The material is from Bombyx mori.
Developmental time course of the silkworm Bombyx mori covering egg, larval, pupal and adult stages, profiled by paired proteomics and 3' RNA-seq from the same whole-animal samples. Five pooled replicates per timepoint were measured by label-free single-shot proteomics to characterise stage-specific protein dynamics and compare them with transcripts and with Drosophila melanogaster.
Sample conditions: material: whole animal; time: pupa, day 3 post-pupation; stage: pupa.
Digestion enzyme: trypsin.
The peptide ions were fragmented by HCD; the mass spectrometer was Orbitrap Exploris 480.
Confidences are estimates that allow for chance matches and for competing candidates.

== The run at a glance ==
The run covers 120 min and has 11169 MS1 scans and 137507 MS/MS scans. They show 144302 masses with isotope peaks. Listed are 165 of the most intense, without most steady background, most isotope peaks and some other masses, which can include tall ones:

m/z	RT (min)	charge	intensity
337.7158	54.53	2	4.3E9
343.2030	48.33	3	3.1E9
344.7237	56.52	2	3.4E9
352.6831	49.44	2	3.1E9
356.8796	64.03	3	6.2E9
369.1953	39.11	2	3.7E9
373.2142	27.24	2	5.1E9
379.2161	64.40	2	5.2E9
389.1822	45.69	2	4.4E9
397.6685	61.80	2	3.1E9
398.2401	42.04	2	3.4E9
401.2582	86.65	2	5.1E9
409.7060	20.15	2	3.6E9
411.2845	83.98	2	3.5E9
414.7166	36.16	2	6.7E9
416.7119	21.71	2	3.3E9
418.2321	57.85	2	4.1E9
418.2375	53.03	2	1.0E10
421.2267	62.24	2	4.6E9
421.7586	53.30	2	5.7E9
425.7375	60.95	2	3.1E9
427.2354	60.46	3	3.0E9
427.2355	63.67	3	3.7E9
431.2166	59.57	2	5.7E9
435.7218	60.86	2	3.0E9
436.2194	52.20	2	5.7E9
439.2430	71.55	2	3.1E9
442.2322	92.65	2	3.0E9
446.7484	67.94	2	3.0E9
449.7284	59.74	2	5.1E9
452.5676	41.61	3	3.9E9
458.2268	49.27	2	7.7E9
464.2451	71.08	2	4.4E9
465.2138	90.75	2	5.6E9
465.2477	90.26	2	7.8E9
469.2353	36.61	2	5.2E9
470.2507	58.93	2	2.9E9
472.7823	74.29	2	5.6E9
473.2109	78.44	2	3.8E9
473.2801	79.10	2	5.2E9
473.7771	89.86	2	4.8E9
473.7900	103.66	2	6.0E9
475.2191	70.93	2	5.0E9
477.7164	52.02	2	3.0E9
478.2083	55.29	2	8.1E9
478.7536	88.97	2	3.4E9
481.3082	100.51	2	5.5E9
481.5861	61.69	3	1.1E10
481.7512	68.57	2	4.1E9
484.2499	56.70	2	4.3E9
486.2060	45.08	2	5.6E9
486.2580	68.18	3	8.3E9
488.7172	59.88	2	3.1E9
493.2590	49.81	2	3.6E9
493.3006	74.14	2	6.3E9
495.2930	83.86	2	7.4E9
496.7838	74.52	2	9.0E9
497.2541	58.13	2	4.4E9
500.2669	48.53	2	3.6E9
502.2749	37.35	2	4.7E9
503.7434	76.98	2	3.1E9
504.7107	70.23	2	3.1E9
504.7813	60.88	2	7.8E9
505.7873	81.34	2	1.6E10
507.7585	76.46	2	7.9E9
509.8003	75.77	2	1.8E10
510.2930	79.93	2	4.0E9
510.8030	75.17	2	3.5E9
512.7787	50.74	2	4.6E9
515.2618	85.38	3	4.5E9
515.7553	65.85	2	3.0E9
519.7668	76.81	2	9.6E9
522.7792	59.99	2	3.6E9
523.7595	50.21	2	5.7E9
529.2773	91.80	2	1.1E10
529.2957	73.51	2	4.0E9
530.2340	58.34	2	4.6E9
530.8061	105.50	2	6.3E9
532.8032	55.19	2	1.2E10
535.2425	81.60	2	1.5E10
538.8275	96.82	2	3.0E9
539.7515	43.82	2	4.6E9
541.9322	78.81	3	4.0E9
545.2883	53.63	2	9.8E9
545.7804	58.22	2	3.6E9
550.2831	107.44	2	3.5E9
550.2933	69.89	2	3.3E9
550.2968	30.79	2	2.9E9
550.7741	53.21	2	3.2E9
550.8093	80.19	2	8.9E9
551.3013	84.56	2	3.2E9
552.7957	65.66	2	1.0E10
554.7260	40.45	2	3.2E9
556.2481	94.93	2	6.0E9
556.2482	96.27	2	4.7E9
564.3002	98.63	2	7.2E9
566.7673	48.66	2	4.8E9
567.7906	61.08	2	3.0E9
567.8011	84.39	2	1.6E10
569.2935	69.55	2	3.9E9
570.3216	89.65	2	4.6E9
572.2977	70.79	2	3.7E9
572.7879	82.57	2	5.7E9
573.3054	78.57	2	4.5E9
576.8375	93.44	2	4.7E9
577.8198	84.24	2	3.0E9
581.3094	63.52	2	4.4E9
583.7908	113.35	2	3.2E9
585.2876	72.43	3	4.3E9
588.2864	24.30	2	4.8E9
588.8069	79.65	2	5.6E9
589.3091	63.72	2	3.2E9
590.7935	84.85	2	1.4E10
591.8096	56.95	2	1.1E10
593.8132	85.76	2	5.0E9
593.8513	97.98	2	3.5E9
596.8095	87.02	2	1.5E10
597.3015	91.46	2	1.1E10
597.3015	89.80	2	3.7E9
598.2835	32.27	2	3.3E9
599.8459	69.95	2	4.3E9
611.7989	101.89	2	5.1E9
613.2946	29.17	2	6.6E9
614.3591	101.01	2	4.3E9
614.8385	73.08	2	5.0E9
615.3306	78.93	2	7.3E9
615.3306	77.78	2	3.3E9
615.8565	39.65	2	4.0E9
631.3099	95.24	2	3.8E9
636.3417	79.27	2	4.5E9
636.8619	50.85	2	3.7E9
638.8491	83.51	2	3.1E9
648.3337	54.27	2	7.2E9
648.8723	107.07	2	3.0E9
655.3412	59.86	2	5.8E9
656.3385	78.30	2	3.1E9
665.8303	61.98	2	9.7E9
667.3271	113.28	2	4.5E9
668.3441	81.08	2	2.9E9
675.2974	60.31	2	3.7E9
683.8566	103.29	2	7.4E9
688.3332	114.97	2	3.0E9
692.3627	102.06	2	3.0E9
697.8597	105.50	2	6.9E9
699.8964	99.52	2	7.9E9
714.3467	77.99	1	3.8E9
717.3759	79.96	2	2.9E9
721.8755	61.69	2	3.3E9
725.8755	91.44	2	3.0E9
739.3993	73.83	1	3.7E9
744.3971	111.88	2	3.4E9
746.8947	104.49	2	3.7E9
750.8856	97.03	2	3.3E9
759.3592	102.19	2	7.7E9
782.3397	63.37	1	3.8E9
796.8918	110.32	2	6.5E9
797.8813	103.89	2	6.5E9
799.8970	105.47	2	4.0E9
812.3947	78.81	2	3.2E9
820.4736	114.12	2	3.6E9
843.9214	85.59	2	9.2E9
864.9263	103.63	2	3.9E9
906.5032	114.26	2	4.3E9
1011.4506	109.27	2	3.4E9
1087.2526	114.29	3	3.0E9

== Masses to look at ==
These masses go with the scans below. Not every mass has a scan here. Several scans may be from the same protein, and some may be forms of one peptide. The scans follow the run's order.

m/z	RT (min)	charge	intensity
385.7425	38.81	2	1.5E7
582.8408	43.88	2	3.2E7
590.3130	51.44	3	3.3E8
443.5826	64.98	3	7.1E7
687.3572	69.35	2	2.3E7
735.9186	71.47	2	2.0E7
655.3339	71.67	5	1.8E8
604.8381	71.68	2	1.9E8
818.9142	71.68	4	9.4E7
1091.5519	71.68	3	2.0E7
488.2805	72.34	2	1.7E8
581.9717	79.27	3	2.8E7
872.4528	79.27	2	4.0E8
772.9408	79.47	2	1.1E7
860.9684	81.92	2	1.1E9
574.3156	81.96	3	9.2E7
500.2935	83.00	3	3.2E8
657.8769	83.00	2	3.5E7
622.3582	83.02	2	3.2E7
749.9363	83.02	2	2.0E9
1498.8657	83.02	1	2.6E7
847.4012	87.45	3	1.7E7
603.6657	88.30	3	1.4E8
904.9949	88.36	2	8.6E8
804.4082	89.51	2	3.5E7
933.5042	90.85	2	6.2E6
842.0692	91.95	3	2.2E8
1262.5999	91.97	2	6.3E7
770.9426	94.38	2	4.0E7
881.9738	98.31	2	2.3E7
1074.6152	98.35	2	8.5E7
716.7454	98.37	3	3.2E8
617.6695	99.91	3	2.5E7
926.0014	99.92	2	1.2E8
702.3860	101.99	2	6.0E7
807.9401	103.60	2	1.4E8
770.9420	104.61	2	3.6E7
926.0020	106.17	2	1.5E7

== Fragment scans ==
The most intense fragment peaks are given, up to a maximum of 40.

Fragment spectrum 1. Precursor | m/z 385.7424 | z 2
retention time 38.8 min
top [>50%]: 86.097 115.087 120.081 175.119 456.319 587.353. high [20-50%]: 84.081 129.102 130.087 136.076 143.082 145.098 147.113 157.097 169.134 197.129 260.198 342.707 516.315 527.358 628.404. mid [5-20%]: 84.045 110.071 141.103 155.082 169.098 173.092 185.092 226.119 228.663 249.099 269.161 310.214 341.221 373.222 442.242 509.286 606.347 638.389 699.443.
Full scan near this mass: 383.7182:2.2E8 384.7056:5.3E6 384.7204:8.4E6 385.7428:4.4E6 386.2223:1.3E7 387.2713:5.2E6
Assigned peaks:
a2: 115.087
y4: 456.319
immonium L/I: 86.097
y1-H2O: 129.102
b2: 143.082
immonium K-NH3: 84.081
y1: 147.113
y6: 628.404
y2: 260.198
PV internal: 197.129
y1-NH3: 130.087
PV-CO internal: 169.134
y5: 527.358
AT-CO internal: 145.098
AT internal: 173.092
y7-H2O++: 341.221
PVL internal: 310.214
b3-H2O: 226.119
AP-CO internal: 141.103
AT-H2O internal: 155.082
AP internal: 169.098
y7: 699.443
y4++: 228.663
Top candidate: AATAPVLK (confidence 99%)

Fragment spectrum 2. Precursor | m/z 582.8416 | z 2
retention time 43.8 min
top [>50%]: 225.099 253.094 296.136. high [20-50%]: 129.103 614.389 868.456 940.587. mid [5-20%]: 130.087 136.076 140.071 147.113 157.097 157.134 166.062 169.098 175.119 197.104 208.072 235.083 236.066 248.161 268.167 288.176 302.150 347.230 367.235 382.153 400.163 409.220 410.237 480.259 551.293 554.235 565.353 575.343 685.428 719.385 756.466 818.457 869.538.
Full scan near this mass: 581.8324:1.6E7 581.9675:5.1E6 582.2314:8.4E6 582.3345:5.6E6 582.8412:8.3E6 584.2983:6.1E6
Assigned peaks:
b2: 225.099
b3: 296.136
y1-H2O: 129.103
y6: 614.389
y10: 940.587
y1: 147.113
y2: 248.161
y8: 756.466
b6: 551.293
a2: 197.104
y9: 869.538
PAV internal: 268.167
y3: 347.230
b8: 719.385
y7: 685.428
y1-NH3: 130.087
b9: 818.457
b4: 409.220
b5: 480.259
PAVV internal: 367.235
AP internal: 169.098
Top candidate: SHAIAAPAVVTK (confidence 99%)

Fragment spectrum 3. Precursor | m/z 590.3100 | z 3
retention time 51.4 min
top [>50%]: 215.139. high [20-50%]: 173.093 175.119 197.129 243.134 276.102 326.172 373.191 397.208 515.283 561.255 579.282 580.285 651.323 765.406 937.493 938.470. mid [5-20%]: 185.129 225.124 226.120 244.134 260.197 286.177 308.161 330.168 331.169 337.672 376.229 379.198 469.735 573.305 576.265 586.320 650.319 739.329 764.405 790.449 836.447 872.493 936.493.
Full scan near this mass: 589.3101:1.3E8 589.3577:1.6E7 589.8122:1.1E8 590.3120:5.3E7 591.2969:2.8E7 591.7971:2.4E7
Assigned peaks:
b6: 561.255
b8++: 373.191
b2: 173.093
y9-NH3: 936.493
b7++: 337.672
y8: 790.449
Top candidate: TAHGGHIAAYGAAPVFTK (confidence 60%); else something else (confidence 40%)

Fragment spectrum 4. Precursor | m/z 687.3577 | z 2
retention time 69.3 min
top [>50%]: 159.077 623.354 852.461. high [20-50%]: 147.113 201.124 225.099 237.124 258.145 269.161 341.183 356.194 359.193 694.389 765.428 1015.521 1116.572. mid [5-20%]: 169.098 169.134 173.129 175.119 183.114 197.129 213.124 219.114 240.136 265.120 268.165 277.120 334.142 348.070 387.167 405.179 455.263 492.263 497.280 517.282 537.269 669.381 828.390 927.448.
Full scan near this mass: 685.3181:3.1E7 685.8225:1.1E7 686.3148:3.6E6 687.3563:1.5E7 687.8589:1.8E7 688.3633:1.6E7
Assigned peaks:
y6: 623.354
y9: 852.461
b2: 159.077
y3: 356.194
y2: 269.161
b3: 258.145
b4-H2O: 341.183
y7: 694.389
y10: 1015.521
y11: 1116.572
VT internal: 201.124
TY-CO internal: 237.124
b4: 359.193
y8: 765.428
SH internal: 225.099
y4: 455.263
VT-H2O internal: 183.114
TY internal: 265.120
VT-CO internal: 173.129
AP internal: 169.098
b3-H2O: 240.136
PAV internal: 268.165
Top candidate: SAVTYSAAPAVSHI (confidence 99%)

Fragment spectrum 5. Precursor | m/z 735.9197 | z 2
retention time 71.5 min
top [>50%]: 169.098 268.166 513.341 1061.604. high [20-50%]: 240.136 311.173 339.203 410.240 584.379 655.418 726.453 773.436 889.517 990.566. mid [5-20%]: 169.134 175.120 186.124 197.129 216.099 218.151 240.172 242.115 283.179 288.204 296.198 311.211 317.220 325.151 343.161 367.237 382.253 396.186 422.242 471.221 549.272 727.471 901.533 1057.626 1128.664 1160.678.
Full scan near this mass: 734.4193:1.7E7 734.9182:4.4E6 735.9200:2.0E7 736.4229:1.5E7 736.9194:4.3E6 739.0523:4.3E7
Assigned peaks:
AP internal: 169.098
y5: 513.341
PAV internal: 268.166
y11: 1061.604
y10: 990.566
y8: 726.453
APAV internal: 339.203
y9: 889.517
b3: 240.136
b4: 311.173
b5: 410.240
y7: 655.418
y6: 584.379
y3: 317.220
y12: 1160.678
y2: 218.151
PV internal: 197.129
APVV internal: 367.237
PVV internal: 296.198
PV-CO internal: 169.134
a4: 283.179
Top candidate: AAPAVATYAAAPVVAK (confidence 99%)

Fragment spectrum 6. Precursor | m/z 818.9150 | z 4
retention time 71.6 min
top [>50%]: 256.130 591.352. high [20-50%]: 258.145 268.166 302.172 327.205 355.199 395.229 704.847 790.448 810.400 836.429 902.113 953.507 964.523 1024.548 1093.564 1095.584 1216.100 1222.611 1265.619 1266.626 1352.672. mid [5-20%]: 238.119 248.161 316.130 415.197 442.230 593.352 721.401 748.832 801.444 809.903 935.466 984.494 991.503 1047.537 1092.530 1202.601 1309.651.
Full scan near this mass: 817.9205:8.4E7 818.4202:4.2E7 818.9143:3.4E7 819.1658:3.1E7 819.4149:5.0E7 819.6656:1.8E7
Assigned peaks:
SPA internal: 256.130
y5: 591.352
y11: 1095.584
SPAV internal: 355.199
b13: 1266.626
y8: 790.448
y9: 953.507
y24++: 1216.100
b3: 302.172
y25++: 1265.619
y10: 1024.548
PAV internal: 268.166
AVS internal: 258.145
y3: 395.229
y27++: 1352.672
y27+++: 902.113
y2: 248.161
SPA-H2O internal: 238.119
PAVSS internal: 442.230
y21++: 1047.537
Top candidate: TISPAVSSVSSYSTHTAHGGHIAAYGAAPVFTK (confidence 90%)
Further peaks fit a co-eluting peptide: DLWEEKDQYGVVR, charge 2, m/z 818.90; its peaks: b3 415.197, y6 721.401, y7 836.429, y8 964.523, y9 1093.564, y10 1222.611

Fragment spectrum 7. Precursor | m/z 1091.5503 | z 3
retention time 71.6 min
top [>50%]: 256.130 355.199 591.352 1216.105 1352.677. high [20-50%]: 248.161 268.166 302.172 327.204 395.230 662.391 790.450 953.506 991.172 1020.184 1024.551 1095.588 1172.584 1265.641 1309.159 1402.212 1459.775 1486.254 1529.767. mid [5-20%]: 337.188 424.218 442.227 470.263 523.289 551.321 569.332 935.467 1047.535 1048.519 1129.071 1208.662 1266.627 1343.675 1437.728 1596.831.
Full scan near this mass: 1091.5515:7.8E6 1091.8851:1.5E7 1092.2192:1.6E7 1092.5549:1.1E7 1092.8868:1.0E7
The same neutral mass as scan 6, at another charge and at about the same time. Shared peaks include that scan's y8, y9, y10, y11, y21++, y24++, y25++ and y27++.
Assigned peaks:
y27++: 1352.677
y5: 591.352
SPA internal: 256.130
y24++: 1216.105
SPAV internal: 355.199
PAV internal: 268.166
y30+++: 991.172
y11: 1095.588
b3: 302.172
y3: 395.230
y26++: 1309.159
y9: 953.506
y30++: 1486.254
y8: 790.450
y28++: 1402.212
y2: 248.161
y25++: 1265.641
y6: 662.391
y10: 1024.551
y23++: 1172.584
y15: 1459.775
y31+++: 1020.184
y31++: 1529.767
b5: 470.263
b6-H2O: 551.321
y21++: 1047.535
y22++: 1129.071
b13: 1266.627
y27-H2O++: 1343.675
y16: 1596.831
y12: 1208.662
b6: 569.332
y29++: 1437.728
Top candidate: TISPAVSSVSSYSTHTAHGGHIAAYGAAPVFTK (confidence 99%)

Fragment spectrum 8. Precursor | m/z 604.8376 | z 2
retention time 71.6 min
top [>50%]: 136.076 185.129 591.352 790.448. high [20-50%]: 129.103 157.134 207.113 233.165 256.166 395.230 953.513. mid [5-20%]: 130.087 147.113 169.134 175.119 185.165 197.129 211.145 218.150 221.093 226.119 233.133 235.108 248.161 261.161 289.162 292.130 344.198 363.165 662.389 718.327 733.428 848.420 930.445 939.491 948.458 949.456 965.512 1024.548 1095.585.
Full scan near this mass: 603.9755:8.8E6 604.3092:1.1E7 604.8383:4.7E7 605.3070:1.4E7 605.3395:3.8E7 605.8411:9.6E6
Against scan 7, this peptide measures about 2063.97 Da lighter. The two peak together, so the shorter may have broken off the longer in the ion source. The peaks in common include that scan's y2, y3, y5, y6, y8, y9, y10 and y11.
Assigned peaks:
b2: 185.129
immonium Y: 136.076
y8: 790.448
y5: 591.352
a2: 157.134
b3: 256.166
y1-H2O: 129.103
AY-CO internal: 207.113
y3: 395.230
y9: 953.513
y6: 662.389
y10: 1024.548
y1: 147.113
PV internal: 197.129
AYG internal: 292.130
y7: 733.428
PVF internal: 344.198
y11: 1095.585
y2: 248.161
PV-CO internal: 169.134
y1-NH3: 130.087
AAYG internal: 363.165
AY internal: 235.108
YG internal: 221.093
Top candidate: IAAYGAAPVFTK (confidence 99%)

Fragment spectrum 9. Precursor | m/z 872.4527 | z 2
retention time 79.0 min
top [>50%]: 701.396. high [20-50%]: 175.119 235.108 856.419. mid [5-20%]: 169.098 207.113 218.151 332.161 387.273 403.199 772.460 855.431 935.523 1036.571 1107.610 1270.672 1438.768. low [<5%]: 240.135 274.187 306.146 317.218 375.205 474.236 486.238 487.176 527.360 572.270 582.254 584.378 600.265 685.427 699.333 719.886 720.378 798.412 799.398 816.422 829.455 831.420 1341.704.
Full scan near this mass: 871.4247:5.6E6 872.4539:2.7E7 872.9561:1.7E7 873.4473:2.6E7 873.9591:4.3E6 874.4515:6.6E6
Assigned peaks:
b2: 235.108
y10: 1036.571
a2: 207.113
y11: 1107.610
PAY internal: 332.161
y8: 772.460
y12: 1270.672
y9: 935.523
b4: 403.199
y2: 218.151
y14: 1438.768
y6: 584.378
b3: 306.146
AAP internal: 240.135
y13: 1341.704
y7: 685.427
a4: 375.205
y5: 527.360
y14++: 719.886
b5: 474.236
y3: 317.218
Top candidate: YAAPAYATYSTGPLVAK (confidence 99%)

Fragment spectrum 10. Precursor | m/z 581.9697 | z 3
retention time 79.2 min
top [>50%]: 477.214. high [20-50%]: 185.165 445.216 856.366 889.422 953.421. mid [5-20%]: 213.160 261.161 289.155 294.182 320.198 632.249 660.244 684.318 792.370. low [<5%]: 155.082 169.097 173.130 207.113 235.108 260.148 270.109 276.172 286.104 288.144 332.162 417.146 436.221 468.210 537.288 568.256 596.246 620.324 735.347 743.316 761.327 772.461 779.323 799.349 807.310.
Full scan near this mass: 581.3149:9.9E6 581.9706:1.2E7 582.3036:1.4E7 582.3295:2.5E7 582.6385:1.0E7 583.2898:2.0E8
Assigned peaks:
a2: 207.113
b2: 235.108
y8: 772.461
Top candidate: YAAPAYATYSTGPLVAK (confidence 60%); else something else (confidence 40%)

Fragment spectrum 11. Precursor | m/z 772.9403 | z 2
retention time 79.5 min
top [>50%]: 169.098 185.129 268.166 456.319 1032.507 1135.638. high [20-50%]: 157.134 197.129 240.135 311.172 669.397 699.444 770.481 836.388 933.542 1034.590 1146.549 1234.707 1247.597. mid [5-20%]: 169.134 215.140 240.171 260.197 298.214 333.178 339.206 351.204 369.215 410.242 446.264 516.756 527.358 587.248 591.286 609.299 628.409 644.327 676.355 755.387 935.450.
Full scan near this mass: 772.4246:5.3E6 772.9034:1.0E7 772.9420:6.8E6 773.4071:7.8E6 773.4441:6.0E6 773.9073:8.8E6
Compared with scan 1, the neutral mass is about 774.40 Da heavier. The peaks in common include scan 1's y2, y4, y5, y6 and y7.
Assigned peaks:
y4: 456.319
y11: 1135.638
PAV internal: 268.166
b4: 311.172
y8: 770.481
y10: 1034.590
y9: 933.542
y7: 699.444
b3: 240.135
y12: 1234.707
y2: 260.197
y6: 628.409
PAVT internal: 369.215
y5: 527.358
APAV internal: 339.206
b5: 410.242
Top candidate: AAPAVTTYAATAPVLK (confidence 99%)

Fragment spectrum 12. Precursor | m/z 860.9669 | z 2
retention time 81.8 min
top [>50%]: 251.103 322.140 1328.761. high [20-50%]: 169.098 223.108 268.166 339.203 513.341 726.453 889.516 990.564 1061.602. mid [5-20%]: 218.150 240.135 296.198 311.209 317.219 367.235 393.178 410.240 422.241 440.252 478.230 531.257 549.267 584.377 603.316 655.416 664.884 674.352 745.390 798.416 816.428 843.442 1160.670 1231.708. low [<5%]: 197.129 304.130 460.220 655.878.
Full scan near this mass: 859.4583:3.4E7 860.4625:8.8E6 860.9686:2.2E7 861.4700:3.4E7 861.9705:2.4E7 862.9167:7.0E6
Compared with scan 5, the neutral mass is about 250.09 Da heavier. The peaks in common include scan 5's y5, y6, y7, y8, y9, y10, y11 and y12.
Assigned peaks:
b3: 322.140
b2: 251.103
y14: 1328.761
y5: 513.341
y11: 1061.602
a2: 223.108
AP internal: 169.098
y10: 990.564
PAV internal: 268.166
y8: 726.453
y9: 889.516
APAV internal: 339.203
y7: 655.416
y6: 584.377
y12: 1160.670
b4: 393.178
y2: 218.150
y3: 317.219
AAP internal: 240.135
y13: 1231.708
y14++: 664.884
APVV internal: 367.235
PVV internal: 296.198
PAVAT internal: 440.252
PAVATY internal: 603.316
y14-H2O++: 655.878
PV internal: 197.129
b3-H2O: 304.130
Top candidate: SYAAPAVATYAAAPVVAK (confidence 99%)

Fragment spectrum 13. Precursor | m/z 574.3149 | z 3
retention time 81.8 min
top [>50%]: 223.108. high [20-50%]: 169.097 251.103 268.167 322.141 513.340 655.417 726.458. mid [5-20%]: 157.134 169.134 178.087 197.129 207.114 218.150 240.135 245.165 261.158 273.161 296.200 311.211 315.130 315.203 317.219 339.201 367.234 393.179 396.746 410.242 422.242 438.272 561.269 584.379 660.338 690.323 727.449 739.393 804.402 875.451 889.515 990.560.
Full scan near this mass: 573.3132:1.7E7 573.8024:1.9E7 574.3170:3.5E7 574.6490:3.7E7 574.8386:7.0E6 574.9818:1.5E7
Same neutral mass as scan 12, at another charge and at about the same time. The peaks in common include that scan's y2, y3, y5, y6, y7, y8, y9 and y10.
Assigned peaks:
a2: 223.108
y5: 513.340
AP internal: 169.097
b2: 251.103
PAV internal: 268.167
b3: 322.141
y7: 655.417
y8: 726.458
y3: 317.219
y6: 584.379
PV internal: 197.129
PVV internal: 296.200
APVV internal: 367.234
y2: 218.150
AAP internal: 240.135
PV-CO internal: 169.134
b4: 393.179
b6: 561.269
y9: 889.515
y10: 990.560
b7: 660.338
Top candidate: SYAAPAVATYAAAPVVAK (confidence 99%)

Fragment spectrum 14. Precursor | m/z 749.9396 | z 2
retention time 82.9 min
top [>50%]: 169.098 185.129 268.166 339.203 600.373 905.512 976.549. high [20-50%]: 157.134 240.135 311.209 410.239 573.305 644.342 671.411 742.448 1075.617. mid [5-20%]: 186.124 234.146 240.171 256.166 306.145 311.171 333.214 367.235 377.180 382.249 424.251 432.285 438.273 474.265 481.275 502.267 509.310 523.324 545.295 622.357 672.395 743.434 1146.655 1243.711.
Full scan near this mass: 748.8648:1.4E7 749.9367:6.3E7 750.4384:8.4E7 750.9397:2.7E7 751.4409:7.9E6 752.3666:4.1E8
Assigned peaks:
AP internal: 169.098
y10: 976.549
PAV internal: 268.166
y6: 600.373
y9: 905.512
APAV internal: 339.203
b2: 185.129
y8: 742.448
a2: 157.134
y7: 671.411
APA internal: 240.135
y11: 1075.617
PAVAYA internal: 573.305
y3: 333.214
y13: 1243.711
y2: 234.146
y12: 1146.655
b3: 256.166
PAVV internal: 367.235
PAVAY internal: 502.267
y13++: 622.357
AYA internal: 306.145
AAPA internal: 311.171
y4: 432.285
b6: 523.324
AYAA internal: 377.180
Top candidate: AIAPAVAYAAPAVVSK (confidence 99%)

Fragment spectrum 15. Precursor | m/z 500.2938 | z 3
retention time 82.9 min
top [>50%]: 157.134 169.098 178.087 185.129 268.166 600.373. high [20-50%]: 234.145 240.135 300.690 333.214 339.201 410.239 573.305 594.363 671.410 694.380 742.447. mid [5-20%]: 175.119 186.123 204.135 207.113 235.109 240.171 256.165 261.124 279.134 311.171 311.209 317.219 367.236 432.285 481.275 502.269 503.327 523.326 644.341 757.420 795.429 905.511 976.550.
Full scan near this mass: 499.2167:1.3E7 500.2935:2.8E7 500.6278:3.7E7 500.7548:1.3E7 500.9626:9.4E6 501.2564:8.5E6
Same neutral mass as scan 14, at another charge and at about the same time. The peaks in common include scan 14's y2, y3, y4, y6, y7, y8, y9 and y10.
Assigned peaks:
a2: 157.134
y6: 600.373
PAV internal: 268.166
AP internal: 169.098
b2: 185.129
APAV internal: 339.201
y6++: 300.690
y7: 671.410
APA internal: 240.135
y8: 742.447
y3: 333.214
PAVAYA internal: 573.305
b7: 594.363
y2: 234.145
AY-CO internal: 207.113
b6: 523.326
PAVV internal: 367.236
y9: 905.511
y10: 976.550
b3: 256.165
AY internal: 235.109
y4: 432.285
PAVAY internal: 502.269
AAPA internal: 311.171
b8: 757.420
Top candidate: AIAPAVAYAAPAVVSK (confidence 99%)

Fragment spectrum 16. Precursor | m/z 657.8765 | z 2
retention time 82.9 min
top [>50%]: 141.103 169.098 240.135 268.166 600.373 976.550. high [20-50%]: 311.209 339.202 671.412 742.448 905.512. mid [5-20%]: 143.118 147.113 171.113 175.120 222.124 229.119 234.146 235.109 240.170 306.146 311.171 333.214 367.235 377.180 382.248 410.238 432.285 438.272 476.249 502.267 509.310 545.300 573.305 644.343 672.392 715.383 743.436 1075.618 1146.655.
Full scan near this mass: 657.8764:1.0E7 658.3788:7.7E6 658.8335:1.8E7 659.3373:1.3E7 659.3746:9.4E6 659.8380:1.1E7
Compared with scan 15, this peptide measures about 184.12 Da lighter. The two peak together, so the shorter may have broken off the longer in the ion source. Shared peaks include that scan's y2, y3, y4, y6, y7, y8, y9 and y10. Moved by the same mass: scan 15's b6 to 339.202 (b4 here), b7 to 410.238 (b5 here), b8 to 573.305 (b6 here).
Assigned peaks:
b2: 169.098
b3: 240.135
y6: 600.373
PAV internal: 268.166
a2: 141.103
y10: 976.550
b4: 339.202
a4: 311.209
y9: 905.512
y8: 742.448
y7: 671.412
b5: 410.238
y2: 234.146
y3: 333.214
b7: 644.343
b6: 573.305
PAVV internal: 367.235
y11: 1075.618
y12: 1146.655
y1: 147.113
AAPA internal: 311.171
a5: 382.248
AYA internal: 306.146
AV-CO internal: 143.118
y4: 432.285
AYAA internal: 377.180
PAVAY internal: 502.267
AV internal: 171.113
b3-H2O: 222.124
b8: 715.383
AY internal: 235.109
Top candidate: APAVAYAAPAVVSK (confidence 99%)

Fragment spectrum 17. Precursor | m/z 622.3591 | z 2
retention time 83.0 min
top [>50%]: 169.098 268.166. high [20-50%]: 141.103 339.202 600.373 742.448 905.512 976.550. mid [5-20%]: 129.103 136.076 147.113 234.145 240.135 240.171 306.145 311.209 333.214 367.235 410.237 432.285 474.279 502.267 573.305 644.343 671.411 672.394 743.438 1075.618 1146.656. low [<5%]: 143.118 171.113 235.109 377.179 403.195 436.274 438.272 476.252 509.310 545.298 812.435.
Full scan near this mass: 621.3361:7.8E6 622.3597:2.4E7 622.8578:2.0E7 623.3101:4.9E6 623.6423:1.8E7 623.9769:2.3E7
Against scan 16, this peptide measures about 71.03 Da lighter. The two peak together, so the shorter may have broken off the longer in the ion source. Shared peaks include that scan's y4, y6, y7, y8, y9, y10, y11 and y12. Shifted by that mass: that scan's b3 to 169.098 (b2 here), b4 to 268.166 (b3 here), b5 to 339.202 (b4 here), b6 to 502.267 (b5 here), b7 to 573.305 (b6 here).
Assigned peaks:
b2: 169.098
b3: 268.166
a2: 141.103
y6: 600.373
y10: 976.550
b4: 339.202
y9: 905.512
y8: 742.448
y7: 671.411
y2: 234.145
y3: 333.214
b7: 644.343
b6: 573.305
y11: 1075.618
PAVV internal: 367.235
immonium Y: 136.076
a4: 311.209
AAP internal: 240.135
b5: 502.267
y1-H2O: 129.103
AYA internal: 306.145
y1: 147.113
y12: 1146.656
y4: 432.285
a3: 240.171
AV-CO internal: 143.118
AV internal: 171.113
AY internal: 235.109
b9: 812.435
Top candidate: PAVAYAAPAVVSK (confidence 99%)

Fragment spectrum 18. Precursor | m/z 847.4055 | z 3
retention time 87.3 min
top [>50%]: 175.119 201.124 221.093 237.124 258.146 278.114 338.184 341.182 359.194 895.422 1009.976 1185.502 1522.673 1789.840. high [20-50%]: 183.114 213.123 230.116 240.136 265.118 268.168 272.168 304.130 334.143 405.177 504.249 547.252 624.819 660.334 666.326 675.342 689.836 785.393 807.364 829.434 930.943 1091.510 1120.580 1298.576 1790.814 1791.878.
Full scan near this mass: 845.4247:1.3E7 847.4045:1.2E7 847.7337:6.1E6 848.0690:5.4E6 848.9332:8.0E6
Assigned peaks:
y17++: 895.422
b3: 258.146
TY-CO internal: 237.124
y11: 1185.502
b4-H2O: 341.182
VT internal: 201.124
y17: 1789.840
y2: 278.114
y1: 221.093
b4: 359.194
y20++: 1009.976
y14: 1522.673
SHI internal: 338.184
TY internal: 265.118
y18++: 930.943
y12: 1298.576
b3-H2O: 240.136
y21++: 1091.510
b5-H2O: 504.249
PAV internal: 268.168
VT-H2O internal: 183.114
SAA internal: 230.116
Top candidate: SAVTYSAAPAVSHISFSGHGATYGW[+15.9949] (confidence 40%); else something else (confidence 60%)

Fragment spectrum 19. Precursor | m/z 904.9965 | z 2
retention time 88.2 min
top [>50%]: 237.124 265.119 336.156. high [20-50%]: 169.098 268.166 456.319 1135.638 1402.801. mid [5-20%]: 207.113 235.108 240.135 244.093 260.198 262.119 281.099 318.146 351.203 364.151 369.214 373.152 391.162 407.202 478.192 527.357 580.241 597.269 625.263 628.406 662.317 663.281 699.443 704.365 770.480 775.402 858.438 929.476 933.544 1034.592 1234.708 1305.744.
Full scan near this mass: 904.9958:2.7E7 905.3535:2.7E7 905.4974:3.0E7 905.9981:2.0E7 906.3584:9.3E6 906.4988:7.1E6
Relative to scan 11, this peptide measures about 264.11 Da heavier. The peaks in common include scan 11's y5, y6, y7, y8, y9, y10, y11 and y12.
Assigned peaks:
b3: 336.156
b2: 265.119
a2: 237.124
y14: 1402.801
y4: 456.319
AP internal: 169.098
y11: 1135.638
PAV internal: 268.166
y8: 770.480
y10: 1034.592
YA internal: 235.108
YA-CO internal: 207.113
y9: 933.544
y7: 699.443
y5: 527.357
y12: 1234.708
y6: 628.406
PAVT internal: 369.214
y2: 260.198
b9-H2O: 858.438
AAP internal: 240.135
y13: 1305.744
b3-H2O: 318.146
b8: 775.402
Top candidate: TYAAPAVTTYAATAPVLK (confidence 99%)

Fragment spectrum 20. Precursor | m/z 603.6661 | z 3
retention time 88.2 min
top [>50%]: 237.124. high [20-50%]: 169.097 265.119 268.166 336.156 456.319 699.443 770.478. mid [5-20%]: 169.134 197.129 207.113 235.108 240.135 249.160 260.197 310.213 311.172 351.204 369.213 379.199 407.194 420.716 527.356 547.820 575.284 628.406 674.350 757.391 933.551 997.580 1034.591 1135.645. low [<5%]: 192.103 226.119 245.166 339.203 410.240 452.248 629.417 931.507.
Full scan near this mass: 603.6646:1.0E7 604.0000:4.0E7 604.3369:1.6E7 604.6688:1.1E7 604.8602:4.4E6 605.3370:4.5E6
The same neutral mass as scan 19, at another charge and at about the same time. The peaks in common include that scan's y4, y5, y6, y7, y8, y9, y10 and y11.
Assigned peaks:
a2: 237.124
y4: 456.319
b2: 265.119
y8: 770.478
AP internal: 169.097
y7: 699.443
b3: 336.156
PAV internal: 268.166
y6: 628.406
y2: 260.197
PV internal: 197.129
y5: 527.356
b6: 575.284
y9: 933.551
PAVT internal: 369.213
PVL internal: 310.213
PV-CO internal: 169.134
b4: 407.194
YA internal: 235.108
YA-CO internal: 207.113
AAP internal: 240.135
b7: 674.350
a4: 379.199
y11: 1135.645
y10: 1034.591
AAPA internal: 311.172
b8-H2O: 757.391
APAV internal: 339.203
Top candidate: TYAAPAVTTYAATAPVLK (confidence 99%)

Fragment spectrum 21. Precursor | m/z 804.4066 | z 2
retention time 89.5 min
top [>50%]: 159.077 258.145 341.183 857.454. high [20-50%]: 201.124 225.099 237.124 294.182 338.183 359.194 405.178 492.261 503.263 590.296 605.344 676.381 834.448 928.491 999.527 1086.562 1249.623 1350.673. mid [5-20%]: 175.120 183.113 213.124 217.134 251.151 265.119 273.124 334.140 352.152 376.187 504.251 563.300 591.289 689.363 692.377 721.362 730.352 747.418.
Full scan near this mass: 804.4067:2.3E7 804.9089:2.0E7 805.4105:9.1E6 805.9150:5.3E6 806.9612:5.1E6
Against scan 4, this peptide measures about 234.10 Da heavier. The peaks in common include that scan's b2, b3 and b4. Moved by the same mass: scan 4's y2 to 503.263 (y4 here), y3 to 590.296 (y5 here), y4 to 689.363 (y6 here), y6 to 857.454 (y8 here), y7 to 928.491 (y9 here).
Assigned peaks:
y8: 857.454
b2: 159.077
b4-H2O: 341.183
b3: 258.145
PAVSHI internal: 605.344
y11: 1086.562
PAVSH internal: 492.261
VT internal: 201.124
y9: 928.491
SHI internal: 338.183
b4: 359.194
y5: 590.296
TY-CO internal: 237.124
y12: 1249.623
y4: 503.263
SH internal: 225.099
y10: 999.527
y13: 1350.673
b5-H2O: 504.251
HI internal: 251.151
TY internal: 265.119
VT-H2O internal: 183.113
y6: 689.363
TYS-H2O internal: 334.140
TYS internal: 352.152
Top candidate: SAVTYSAAPAVSHISF (confidence 99%)

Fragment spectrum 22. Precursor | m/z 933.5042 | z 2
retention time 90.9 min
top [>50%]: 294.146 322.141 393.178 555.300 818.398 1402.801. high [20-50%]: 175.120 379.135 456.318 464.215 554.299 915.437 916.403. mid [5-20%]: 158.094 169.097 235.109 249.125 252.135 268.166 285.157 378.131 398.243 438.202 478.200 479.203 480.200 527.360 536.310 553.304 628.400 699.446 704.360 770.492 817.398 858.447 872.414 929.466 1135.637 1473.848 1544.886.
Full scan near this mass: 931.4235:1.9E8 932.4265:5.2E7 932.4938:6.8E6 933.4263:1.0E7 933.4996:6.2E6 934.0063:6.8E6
Compared with scan 19, this peptide measures about 57.02 Da heavier. Shared peaks include scan 19's y4, y5, y6, y7, y8, y11 and y14. Shifted by that mass: scan 19's b2 to 322.141, b3 to 393.178.
Assigned peaks:
b3: 393.178
a2: 294.146
b2: 322.141
y14: 1402.801
y4: 456.318
b4: 464.215
y11: 1135.637
AP internal: 169.097
PAV internal: 268.166
y8: 770.492
y15: 1473.848
y7: 699.446
y16: 1544.886
y6: 628.400
YA internal: 235.109
y5: 527.360
Top candidate: [+57.0215]-TYAAPAVTTYAATAPVLK (confidence 70%); else something else (confidence 30%)

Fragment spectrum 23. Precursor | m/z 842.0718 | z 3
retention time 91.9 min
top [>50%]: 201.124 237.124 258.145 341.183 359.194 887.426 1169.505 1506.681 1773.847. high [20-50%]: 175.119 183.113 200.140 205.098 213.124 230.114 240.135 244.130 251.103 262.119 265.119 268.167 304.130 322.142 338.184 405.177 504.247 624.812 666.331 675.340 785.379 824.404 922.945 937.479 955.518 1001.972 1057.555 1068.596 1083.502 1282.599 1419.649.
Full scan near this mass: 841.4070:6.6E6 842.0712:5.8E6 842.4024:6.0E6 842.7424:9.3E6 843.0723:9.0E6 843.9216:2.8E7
Relative to scan 21, the neutral mass is about 916.39 Da heavier. Recurring here: that scan's b3 and b4. Shifted by that mass: that scan's y4 to 1419.649 (y13 here), y5 to 1506.681 (y14 here), y8 to 1773.847 (y17 here).
Assigned peaks:
b3: 258.145
TY-CO internal: 237.124
y17++: 887.426
VT internal: 201.124
b4-H2O: 341.183
y11: 1169.505
y17: 1773.847
y14: 1506.681
b4: 359.194
YSA-H2O internal: 304.130
TY internal: 265.119
y20++: 1001.972
y2: 262.119
VT-H2O internal: 183.113
y12: 1282.599
y21++: 1083.502
YSA internal: 322.142
SHI internal: 338.184
y13: 1419.649
b3-H2O: 240.135
y18++: 922.945
PAV internal: 268.167
YS internal: 251.103
SAA internal: 230.114
y1: 205.098
b5-H2O: 504.247
Top candidate: SAVTYSAAPAVSHISFSGHGATYGW (confidence 90%)

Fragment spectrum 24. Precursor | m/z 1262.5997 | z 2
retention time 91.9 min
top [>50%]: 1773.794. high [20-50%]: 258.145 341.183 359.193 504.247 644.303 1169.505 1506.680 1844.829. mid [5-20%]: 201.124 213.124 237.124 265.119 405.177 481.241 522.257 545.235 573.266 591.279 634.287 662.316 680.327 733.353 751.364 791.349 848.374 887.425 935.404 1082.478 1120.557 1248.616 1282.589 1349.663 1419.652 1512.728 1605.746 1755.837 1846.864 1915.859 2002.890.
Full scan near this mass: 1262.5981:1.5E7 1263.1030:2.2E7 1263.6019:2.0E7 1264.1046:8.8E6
Same neutral mass as scan 23, at another charge and at about the same time. The peaks in common include scan 23's b3, b4, y11, y12, y13, y14 and y17++.
Assigned peaks:
b4-H2O: 341.183
b4: 359.193
y11: 1169.505
y14: 1506.680
b3: 258.145
b5-H2O: 504.247
b7-H2O: 662.316
b8-H2O: 733.353
y13: 1419.652
y12: 1282.589
VT internal: 201.124
TY-CO internal: 237.124
y17++: 887.425
y9: 935.404
b8: 751.364
TY internal: 265.119
b6-H2O: 591.279
y17-H2O: 1755.837
y7: 791.349
y8: 848.374
y10: 1082.478
b5: 522.257
b7: 680.327
y15: 1605.746
Top candidate: SAVTYSAAPAVSHISFSGHGATYGW (confidence 99%)

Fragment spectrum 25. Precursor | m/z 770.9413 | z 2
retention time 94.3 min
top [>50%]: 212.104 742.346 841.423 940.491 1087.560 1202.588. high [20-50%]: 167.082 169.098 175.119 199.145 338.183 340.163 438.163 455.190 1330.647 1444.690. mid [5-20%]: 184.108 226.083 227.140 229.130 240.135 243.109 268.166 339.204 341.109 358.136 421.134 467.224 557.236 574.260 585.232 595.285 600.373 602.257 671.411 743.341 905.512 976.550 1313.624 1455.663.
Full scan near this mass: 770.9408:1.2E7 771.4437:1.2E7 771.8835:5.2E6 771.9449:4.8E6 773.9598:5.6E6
Assigned peaks:
a2: 199.145
y6: 600.373
b2: 227.140
y10: 976.550
y9: 905.512
y7: 671.411
Top candidate: [+42.0106]-AIAPAVAYAAPAVVSK (confidence 35%); else something else (confidence 65%)

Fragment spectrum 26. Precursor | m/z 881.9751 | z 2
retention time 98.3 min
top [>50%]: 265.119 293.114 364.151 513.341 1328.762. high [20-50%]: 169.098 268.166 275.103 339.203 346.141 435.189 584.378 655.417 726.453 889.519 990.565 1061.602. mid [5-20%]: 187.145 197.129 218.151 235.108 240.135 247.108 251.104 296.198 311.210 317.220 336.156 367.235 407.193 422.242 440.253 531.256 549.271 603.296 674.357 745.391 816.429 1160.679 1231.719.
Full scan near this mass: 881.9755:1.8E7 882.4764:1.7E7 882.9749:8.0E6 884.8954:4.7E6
Relative to scan 13, the neutral mass is about 42.01 Da heavier. Recurring here: scan 13's y2, y3, y5, y6, y7, y8, y9 and y10. Shifted by that mass: scan 13's b2 to 293.114, b3 to 364.151, b4 to 435.189.
Assigned peaks:
b3: 364.151
b2: 293.114
y14: 1328.762
y5: 513.341
a2: 265.119
AP internal: 169.098
y11: 1061.602
PAV internal: 268.166
b3-H2O: 346.141
b2-H2O: 275.103
y10: 990.565
y8: 726.453
APAV internal: 339.203
b4: 435.189
y6: 584.378
y9: 889.519
y7: 655.417
y12: 1160.679
AAP internal: 240.135
y3: 317.220
APVV internal: 367.235
PVV internal: 296.198
y2: 218.151
a4: 407.193
PV internal: 197.129
YA internal: 235.108
PAVAT internal: 440.253
a3: 336.156
y13: 1231.719
Top candidate: [+42.0106]-SYAAPAVATYAAAPVVAK (confidence 85%); else something else (confidence 15%)

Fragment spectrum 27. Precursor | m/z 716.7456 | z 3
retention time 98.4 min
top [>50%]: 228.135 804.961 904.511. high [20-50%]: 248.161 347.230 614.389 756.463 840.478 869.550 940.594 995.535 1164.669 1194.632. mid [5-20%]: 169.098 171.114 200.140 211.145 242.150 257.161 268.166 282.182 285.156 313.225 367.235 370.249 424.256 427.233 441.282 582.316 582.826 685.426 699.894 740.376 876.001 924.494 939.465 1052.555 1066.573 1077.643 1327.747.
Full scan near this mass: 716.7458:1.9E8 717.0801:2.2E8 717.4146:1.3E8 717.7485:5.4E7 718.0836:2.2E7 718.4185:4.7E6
Relative to scan 2, the neutral mass is about 983.55 Da heavier. Recurring here: that scan's y2, y3, y6, y7, y8 and y9.
Assigned peaks:
b3: 228.135
y16++: 804.961
y19++: 904.511
y2: 248.161
y6: 614.389
y8: 756.463
y12: 1164.669
y3: 347.230
y17++: 840.478
y9: 869.550
y11: 1077.643
APL internal: 282.182
y13: 1327.747
PAV internal: 268.166
LGA internal: 242.150
y7: 685.426
AP internal: 169.098
a3: 200.140
y18++: 876.001
PAVV internal: 367.235
y14++: 699.894
PL internal: 211.145
GL internal: 171.114
Top candidate: GGLLGAAPLAYSHAIAAPAVVTK (confidence 99%)

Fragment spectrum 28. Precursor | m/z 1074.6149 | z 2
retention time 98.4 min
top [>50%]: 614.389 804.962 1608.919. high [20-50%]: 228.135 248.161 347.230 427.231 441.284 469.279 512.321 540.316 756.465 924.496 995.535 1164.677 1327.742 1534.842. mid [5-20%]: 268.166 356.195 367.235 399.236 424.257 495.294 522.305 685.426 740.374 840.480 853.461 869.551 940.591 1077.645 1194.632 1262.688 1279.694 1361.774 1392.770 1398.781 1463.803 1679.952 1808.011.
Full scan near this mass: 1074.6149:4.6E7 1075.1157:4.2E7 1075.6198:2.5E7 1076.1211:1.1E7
The same neutral mass as scan 27, in a different charge state and at about the same time. The peaks in common include scan 27's y7, y8, y9, y11, y12, y13, y16++ and y17++.
Assigned peaks:
y16: 1608.919
y16++: 804.962
y6: 614.389
y2: 248.161
b17: 1534.842
a7: 512.321
b3: 228.135
y12: 1164.677
b6: 469.279
y3: 347.230
b7: 540.316
y13: 1327.742
a6: 441.284
y8: 756.465
y17++: 840.480
y11: 1077.645
y17: 1679.952
y10: 940.591
y7: 685.426
PAVV internal: 367.235
b7-H2O: 522.305
y9: 869.551
y14: 1398.781
y19: 1808.011
b16: 1463.803
PAV internal: 268.166
b15: 1392.770
b14: 1279.694
Top candidate: GGLLGAAPLAYSHAIAAPAVVTK (confidence 99%)

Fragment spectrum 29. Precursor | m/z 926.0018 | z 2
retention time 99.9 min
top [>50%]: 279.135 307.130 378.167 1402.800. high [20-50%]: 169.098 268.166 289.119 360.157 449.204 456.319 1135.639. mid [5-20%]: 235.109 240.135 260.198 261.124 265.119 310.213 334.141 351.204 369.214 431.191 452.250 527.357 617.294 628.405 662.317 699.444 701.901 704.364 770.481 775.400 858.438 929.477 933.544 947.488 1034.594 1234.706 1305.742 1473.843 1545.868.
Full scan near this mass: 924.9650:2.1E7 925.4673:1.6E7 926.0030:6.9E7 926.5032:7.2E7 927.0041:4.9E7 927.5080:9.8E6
Compared with scan 19, the neutral mass is about 42.01 Da heavier. Recurring here: scan 19's y7, y8, y9, y10, y11, y12, y13 and y14. Moved by the same mass: that scan's b2 to 307.130, b3 to 378.167.
Assigned peaks:
b3: 378.167
b2: 307.130
y14: 1402.800
a2: 279.135
y4: 456.319
y11: 1135.639
AP internal: 169.098
b2-H2O: 289.119
b3-H2O: 360.157
PAV internal: 268.166
b4: 449.204
y8: 770.481
y9: 933.544
y10: 1034.594
y7: 699.444
y5: 527.357
y6: 628.405
PAVT internal: 369.214
y12: 1234.706
y2: 260.198
YA internal: 235.109
y14++: 701.901
AAP internal: 240.135
b4-H2O: 431.191
TY internal: 265.119
y13: 1305.742
y15: 1473.843
b6: 617.294
PVL internal: 310.213
Top candidate: [+42.0106]-TYAAPAVTTYAATAPVLK (confidence 75%); else something else (confidence 25%)

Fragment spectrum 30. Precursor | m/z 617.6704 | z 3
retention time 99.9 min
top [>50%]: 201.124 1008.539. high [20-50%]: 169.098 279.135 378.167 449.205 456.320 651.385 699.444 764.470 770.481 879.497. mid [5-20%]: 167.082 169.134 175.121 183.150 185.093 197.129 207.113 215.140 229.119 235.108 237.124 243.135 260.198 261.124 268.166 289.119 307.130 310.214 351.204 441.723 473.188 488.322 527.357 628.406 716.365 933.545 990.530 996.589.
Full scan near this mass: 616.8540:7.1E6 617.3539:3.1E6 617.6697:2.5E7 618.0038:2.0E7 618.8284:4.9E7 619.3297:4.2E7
Compared with scan 19, this peptide measures about 42.01 Da heavier. Shared peaks include scan 19's y2, y4, y5, y6, y7, y8 and y9. Moved by the same mass: that scan's b2 to 307.130, b3 to 378.167.
Assigned peaks:
y4: 456.320
y8: 770.481
a2: 279.135
y7: 699.444
b3: 378.167
b4: 449.205
PAV internal: 268.166
b2: 307.130
y6: 628.406
y2: 260.198
y9: 933.545
b2-H2O: 289.119
y5: 527.357
PVL internal: 310.214
b7: 716.365
Top candidate: [+42.0106]-TYAAPAVTTYAATAPVLK (confidence 90%)

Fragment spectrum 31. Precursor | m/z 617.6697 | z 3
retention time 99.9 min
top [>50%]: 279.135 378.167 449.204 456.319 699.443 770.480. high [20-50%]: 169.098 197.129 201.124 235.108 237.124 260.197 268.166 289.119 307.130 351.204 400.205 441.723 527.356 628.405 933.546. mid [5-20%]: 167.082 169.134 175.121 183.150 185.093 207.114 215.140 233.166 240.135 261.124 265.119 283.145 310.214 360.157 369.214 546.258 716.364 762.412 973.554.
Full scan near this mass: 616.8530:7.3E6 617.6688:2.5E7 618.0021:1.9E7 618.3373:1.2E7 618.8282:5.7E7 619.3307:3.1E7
Same precursor as scan 30 and at about the same time. Shared peaks include that scan's b7, y2, y4, y5, y6, y7, y8 and y9.
Assigned peaks:
y4: 456.319
y8: 770.480
b3: 378.167
a2: 279.135
y7: 699.443
b4: 449.204
AP internal: 169.098
b2: 307.130
y6: 628.405
PAV internal: 268.166
y2: 260.197
PV internal: 197.129
y9: 933.546
y5: 527.356
VT internal: 201.124
b2-H2O: 289.119
YA internal: 235.108
TY-CO internal: 237.124
b7: 716.364
PV-CO internal: 169.134
YA-CO internal: 207.114
b3-H2O: 360.157
PVL internal: 310.214
PAVT internal: 369.214
AAP internal: 240.135
b5: 546.258
TY internal: 265.119
Top candidate: [+42.0106]-TYAAPAVTTYAATAPVLK (confidence 90%)

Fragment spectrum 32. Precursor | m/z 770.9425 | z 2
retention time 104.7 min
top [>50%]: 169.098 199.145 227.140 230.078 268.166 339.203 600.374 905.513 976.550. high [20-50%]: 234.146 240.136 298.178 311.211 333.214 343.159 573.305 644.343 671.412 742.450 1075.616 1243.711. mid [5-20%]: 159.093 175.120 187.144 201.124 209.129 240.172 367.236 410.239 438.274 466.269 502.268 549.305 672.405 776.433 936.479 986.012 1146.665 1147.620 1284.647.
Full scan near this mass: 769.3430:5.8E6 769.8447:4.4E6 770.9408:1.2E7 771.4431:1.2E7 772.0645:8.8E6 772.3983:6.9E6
Relative to scan 14, the neutral mass is about 42.01 Da heavier. Recurring here: that scan's y6, y7, y8, y9, y10, y11, y12 and y13. Moved by the same mass: scan 14's b2 to 227.140, b3 to 298.178.
Assigned peaks:
AP internal: 169.098
a2: 199.145
PAV internal: 268.166
y6: 600.374
y10: 976.550
b2: 227.140
y9: 905.513
APAV internal: 339.203
y8: 742.450
y7: 671.412
APA internal: 240.136
y2: 234.146
b3: 298.178
y13: 1243.711
PAVAYA internal: 573.305
y11: 1075.616
y3: 333.214
b5: 466.269
PAVV internal: 367.236
b2-H2O: 209.129
y12: 1146.665
PAVAY internal: 502.268
a5: 438.274
Top candidate: [+42.0106]-AIAPAVAYAAPAVVSK (confidence 80%); else something else (confidence 20%)

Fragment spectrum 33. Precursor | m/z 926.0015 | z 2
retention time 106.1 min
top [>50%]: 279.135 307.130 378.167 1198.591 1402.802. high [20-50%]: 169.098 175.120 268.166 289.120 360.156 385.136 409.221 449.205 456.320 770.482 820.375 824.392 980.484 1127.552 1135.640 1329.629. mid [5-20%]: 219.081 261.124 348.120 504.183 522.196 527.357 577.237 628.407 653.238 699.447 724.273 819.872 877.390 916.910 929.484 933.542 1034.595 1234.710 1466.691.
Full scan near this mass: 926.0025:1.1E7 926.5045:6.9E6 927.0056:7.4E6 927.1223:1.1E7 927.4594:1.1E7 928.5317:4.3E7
The same neutral mass as scan 30, at another charge, but 6 min later. The peaks in common include that scan's b3, b4, y4, y5, y6, y7, y8 and y9.
Assigned peaks:
b3: 378.167
b2: 307.130
y14: 1402.802
a2: 279.135
y4: 456.320
AP internal: 169.098
y11: 1135.640
b2-H2O: 289.120
b3-H2O: 360.156
PAV internal: 268.166
b4: 449.205
y8: 770.482
y10: 1034.595
y9: 933.542
y7: 699.447
y6: 628.407
y5: 527.357
y12: 1234.710
Top candidate: [+42.0106]-TYAAPAVTTYAATAPVLK (confidence 85%); else something else (confidence 15%)

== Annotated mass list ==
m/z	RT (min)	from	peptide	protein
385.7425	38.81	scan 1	AATAPVLK	Hard cuticular protein 1 (C6G5I4)
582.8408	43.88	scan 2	SHAIAAPAVVTK	Hard cuticular protein 1 (C6G5I4)
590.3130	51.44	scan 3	TAHGGHIAAYGAAPVFTK (uncertain)	Hard cuticular protein 1 (C6G5I4), if the peptide is right
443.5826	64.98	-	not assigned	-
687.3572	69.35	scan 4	SAVTYSAAPAVSHI	Hard cuticular protein 1 (C6G5I4)
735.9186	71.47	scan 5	AAPAVATYAAAPVVAK	Hard cuticular protein 1 (C6G5I4)
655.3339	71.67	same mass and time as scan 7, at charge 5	TISPAVSSVSSYSTHTAHGGHIAAYGAAPVFTK	Hard cuticular protein 1 (C6G5I4)
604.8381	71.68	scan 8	IAAYGAAPVFTK	Hard cuticular protein 1 (C6G5I4)
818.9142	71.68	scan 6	TISPAVSSVSSYSTHTAHGGHIAAYGAAPVFTK	Hard cuticular protein 1 (C6G5I4)
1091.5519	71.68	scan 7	TISPAVSSVSSYSTHTAHGGHIAAYGAAPVFTK	Hard cuticular protein 1 (C6G5I4)
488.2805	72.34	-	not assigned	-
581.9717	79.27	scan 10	YAAPAYATYSTGPLVAK (uncertain)	Hard cuticular protein 1 (C6G5I4), if the peptide is right
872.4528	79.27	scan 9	YAAPAYATYSTGPLVAK	Hard cuticular protein 1 (C6G5I4)
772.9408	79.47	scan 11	AAPAVTTYAATAPVLK	Hard cuticular protein 1 (C6G5I4)
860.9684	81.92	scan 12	SYAAPAVATYAAAPVVAK	Hard cuticular protein 1 (C6G5I4)
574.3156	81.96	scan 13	SYAAPAVATYAAAPVVAK	Hard cuticular protein 1 (C6G5I4)
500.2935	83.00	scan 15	AIAPAVAYAAPAVVSK	Hard cuticular protein 1 (C6G5I4)
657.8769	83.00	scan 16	APAVAYAAPAVVSK	Hard cuticular protein 1 (C6G5I4)
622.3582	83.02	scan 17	PAVAYAAPAVVSK	Hard cuticular protein 1 (C6G5I4)
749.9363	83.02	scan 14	AIAPAVAYAAPAVVSK	Hard cuticular protein 1 (C6G5I4)
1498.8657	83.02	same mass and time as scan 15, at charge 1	AIAPAVAYAAPAVVSK	Hard cuticular protein 1 (C6G5I4)
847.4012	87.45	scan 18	SAVTYSAAPAVSHISFSGHGATYGW[+15.9949] (only a guess)	Hard cuticular protein 1 (C6G5I4), if the peptide is right
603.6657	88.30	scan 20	TYAAPAVTTYAATAPVLK	Hard cuticular protein 1 (C6G5I4)
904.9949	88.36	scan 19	TYAAPAVTTYAATAPVLK	Hard cuticular protein 1 (C6G5I4)
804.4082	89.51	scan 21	SAVTYSAAPAVSHISF	Hard cuticular protein 1 (C6G5I4)
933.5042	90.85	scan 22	[+57.0215]-TYAAPAVTTYAATAPVLK (uncertain)	Hard cuticular protein 1 (C6G5I4), if the peptide is right
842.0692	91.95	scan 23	SAVTYSAAPAVSHISFSGHGATYGW	Hard cuticular protein 1 (C6G5I4)
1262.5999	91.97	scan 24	SAVTYSAAPAVSHISFSGHGATYGW	Hard cuticular protein 1 (C6G5I4)
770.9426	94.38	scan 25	[+42.0106]-AIAPAVAYAAPAVVSK (only a guess)	Hard cuticular protein 1 (C6G5I4), if the peptide is right
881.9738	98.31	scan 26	[+42.0106]-SYAAPAVATYAAAPVVAK	Hard cuticular protein 1 (C6G5I4)
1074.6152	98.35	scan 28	GGLLGAAPLAYSHAIAAPAVVTK	Hard cuticular protein 1 (C6G5I4)
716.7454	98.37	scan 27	GGLLGAAPLAYSHAIAAPAVVTK	Hard cuticular protein 1 (C6G5I4)
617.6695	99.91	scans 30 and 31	[+42.0106]-TYAAPAVTTYAATAPVLK	Hard cuticular protein 1 (C6G5I4)
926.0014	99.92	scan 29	[+42.0106]-TYAAPAVTTYAATAPVLK (uncertain)	Hard cuticular protein 1 (C6G5I4), if the peptide is right
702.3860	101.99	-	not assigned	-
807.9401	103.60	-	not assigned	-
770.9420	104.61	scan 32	[+42.0106]-AIAPAVAYAAPAVVSK (uncertain)	Hard cuticular protein 1 (C6G5I4), if the peptide is right
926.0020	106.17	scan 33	[+42.0106]-TYAAPAVTTYAATAPVLK	Hard cuticular protein 1 (C6G5I4)

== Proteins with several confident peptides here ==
- Scans 1, 2, 4, 5, 6, 7, 8, 9, 11, 12, 13, 14, 15, 16, 17, 19, 20, 21, 23, 24, 26, 27, 28, 30, 31 and 33: 16 peptides of Hard cuticular protein 1 (100302612, C6G5I4). These scans cover residues 18-73, 170-185 and 228-305 of its 305 residues. Scans 3, 10, 18, 22, 25, 29 and 32 may belong here too.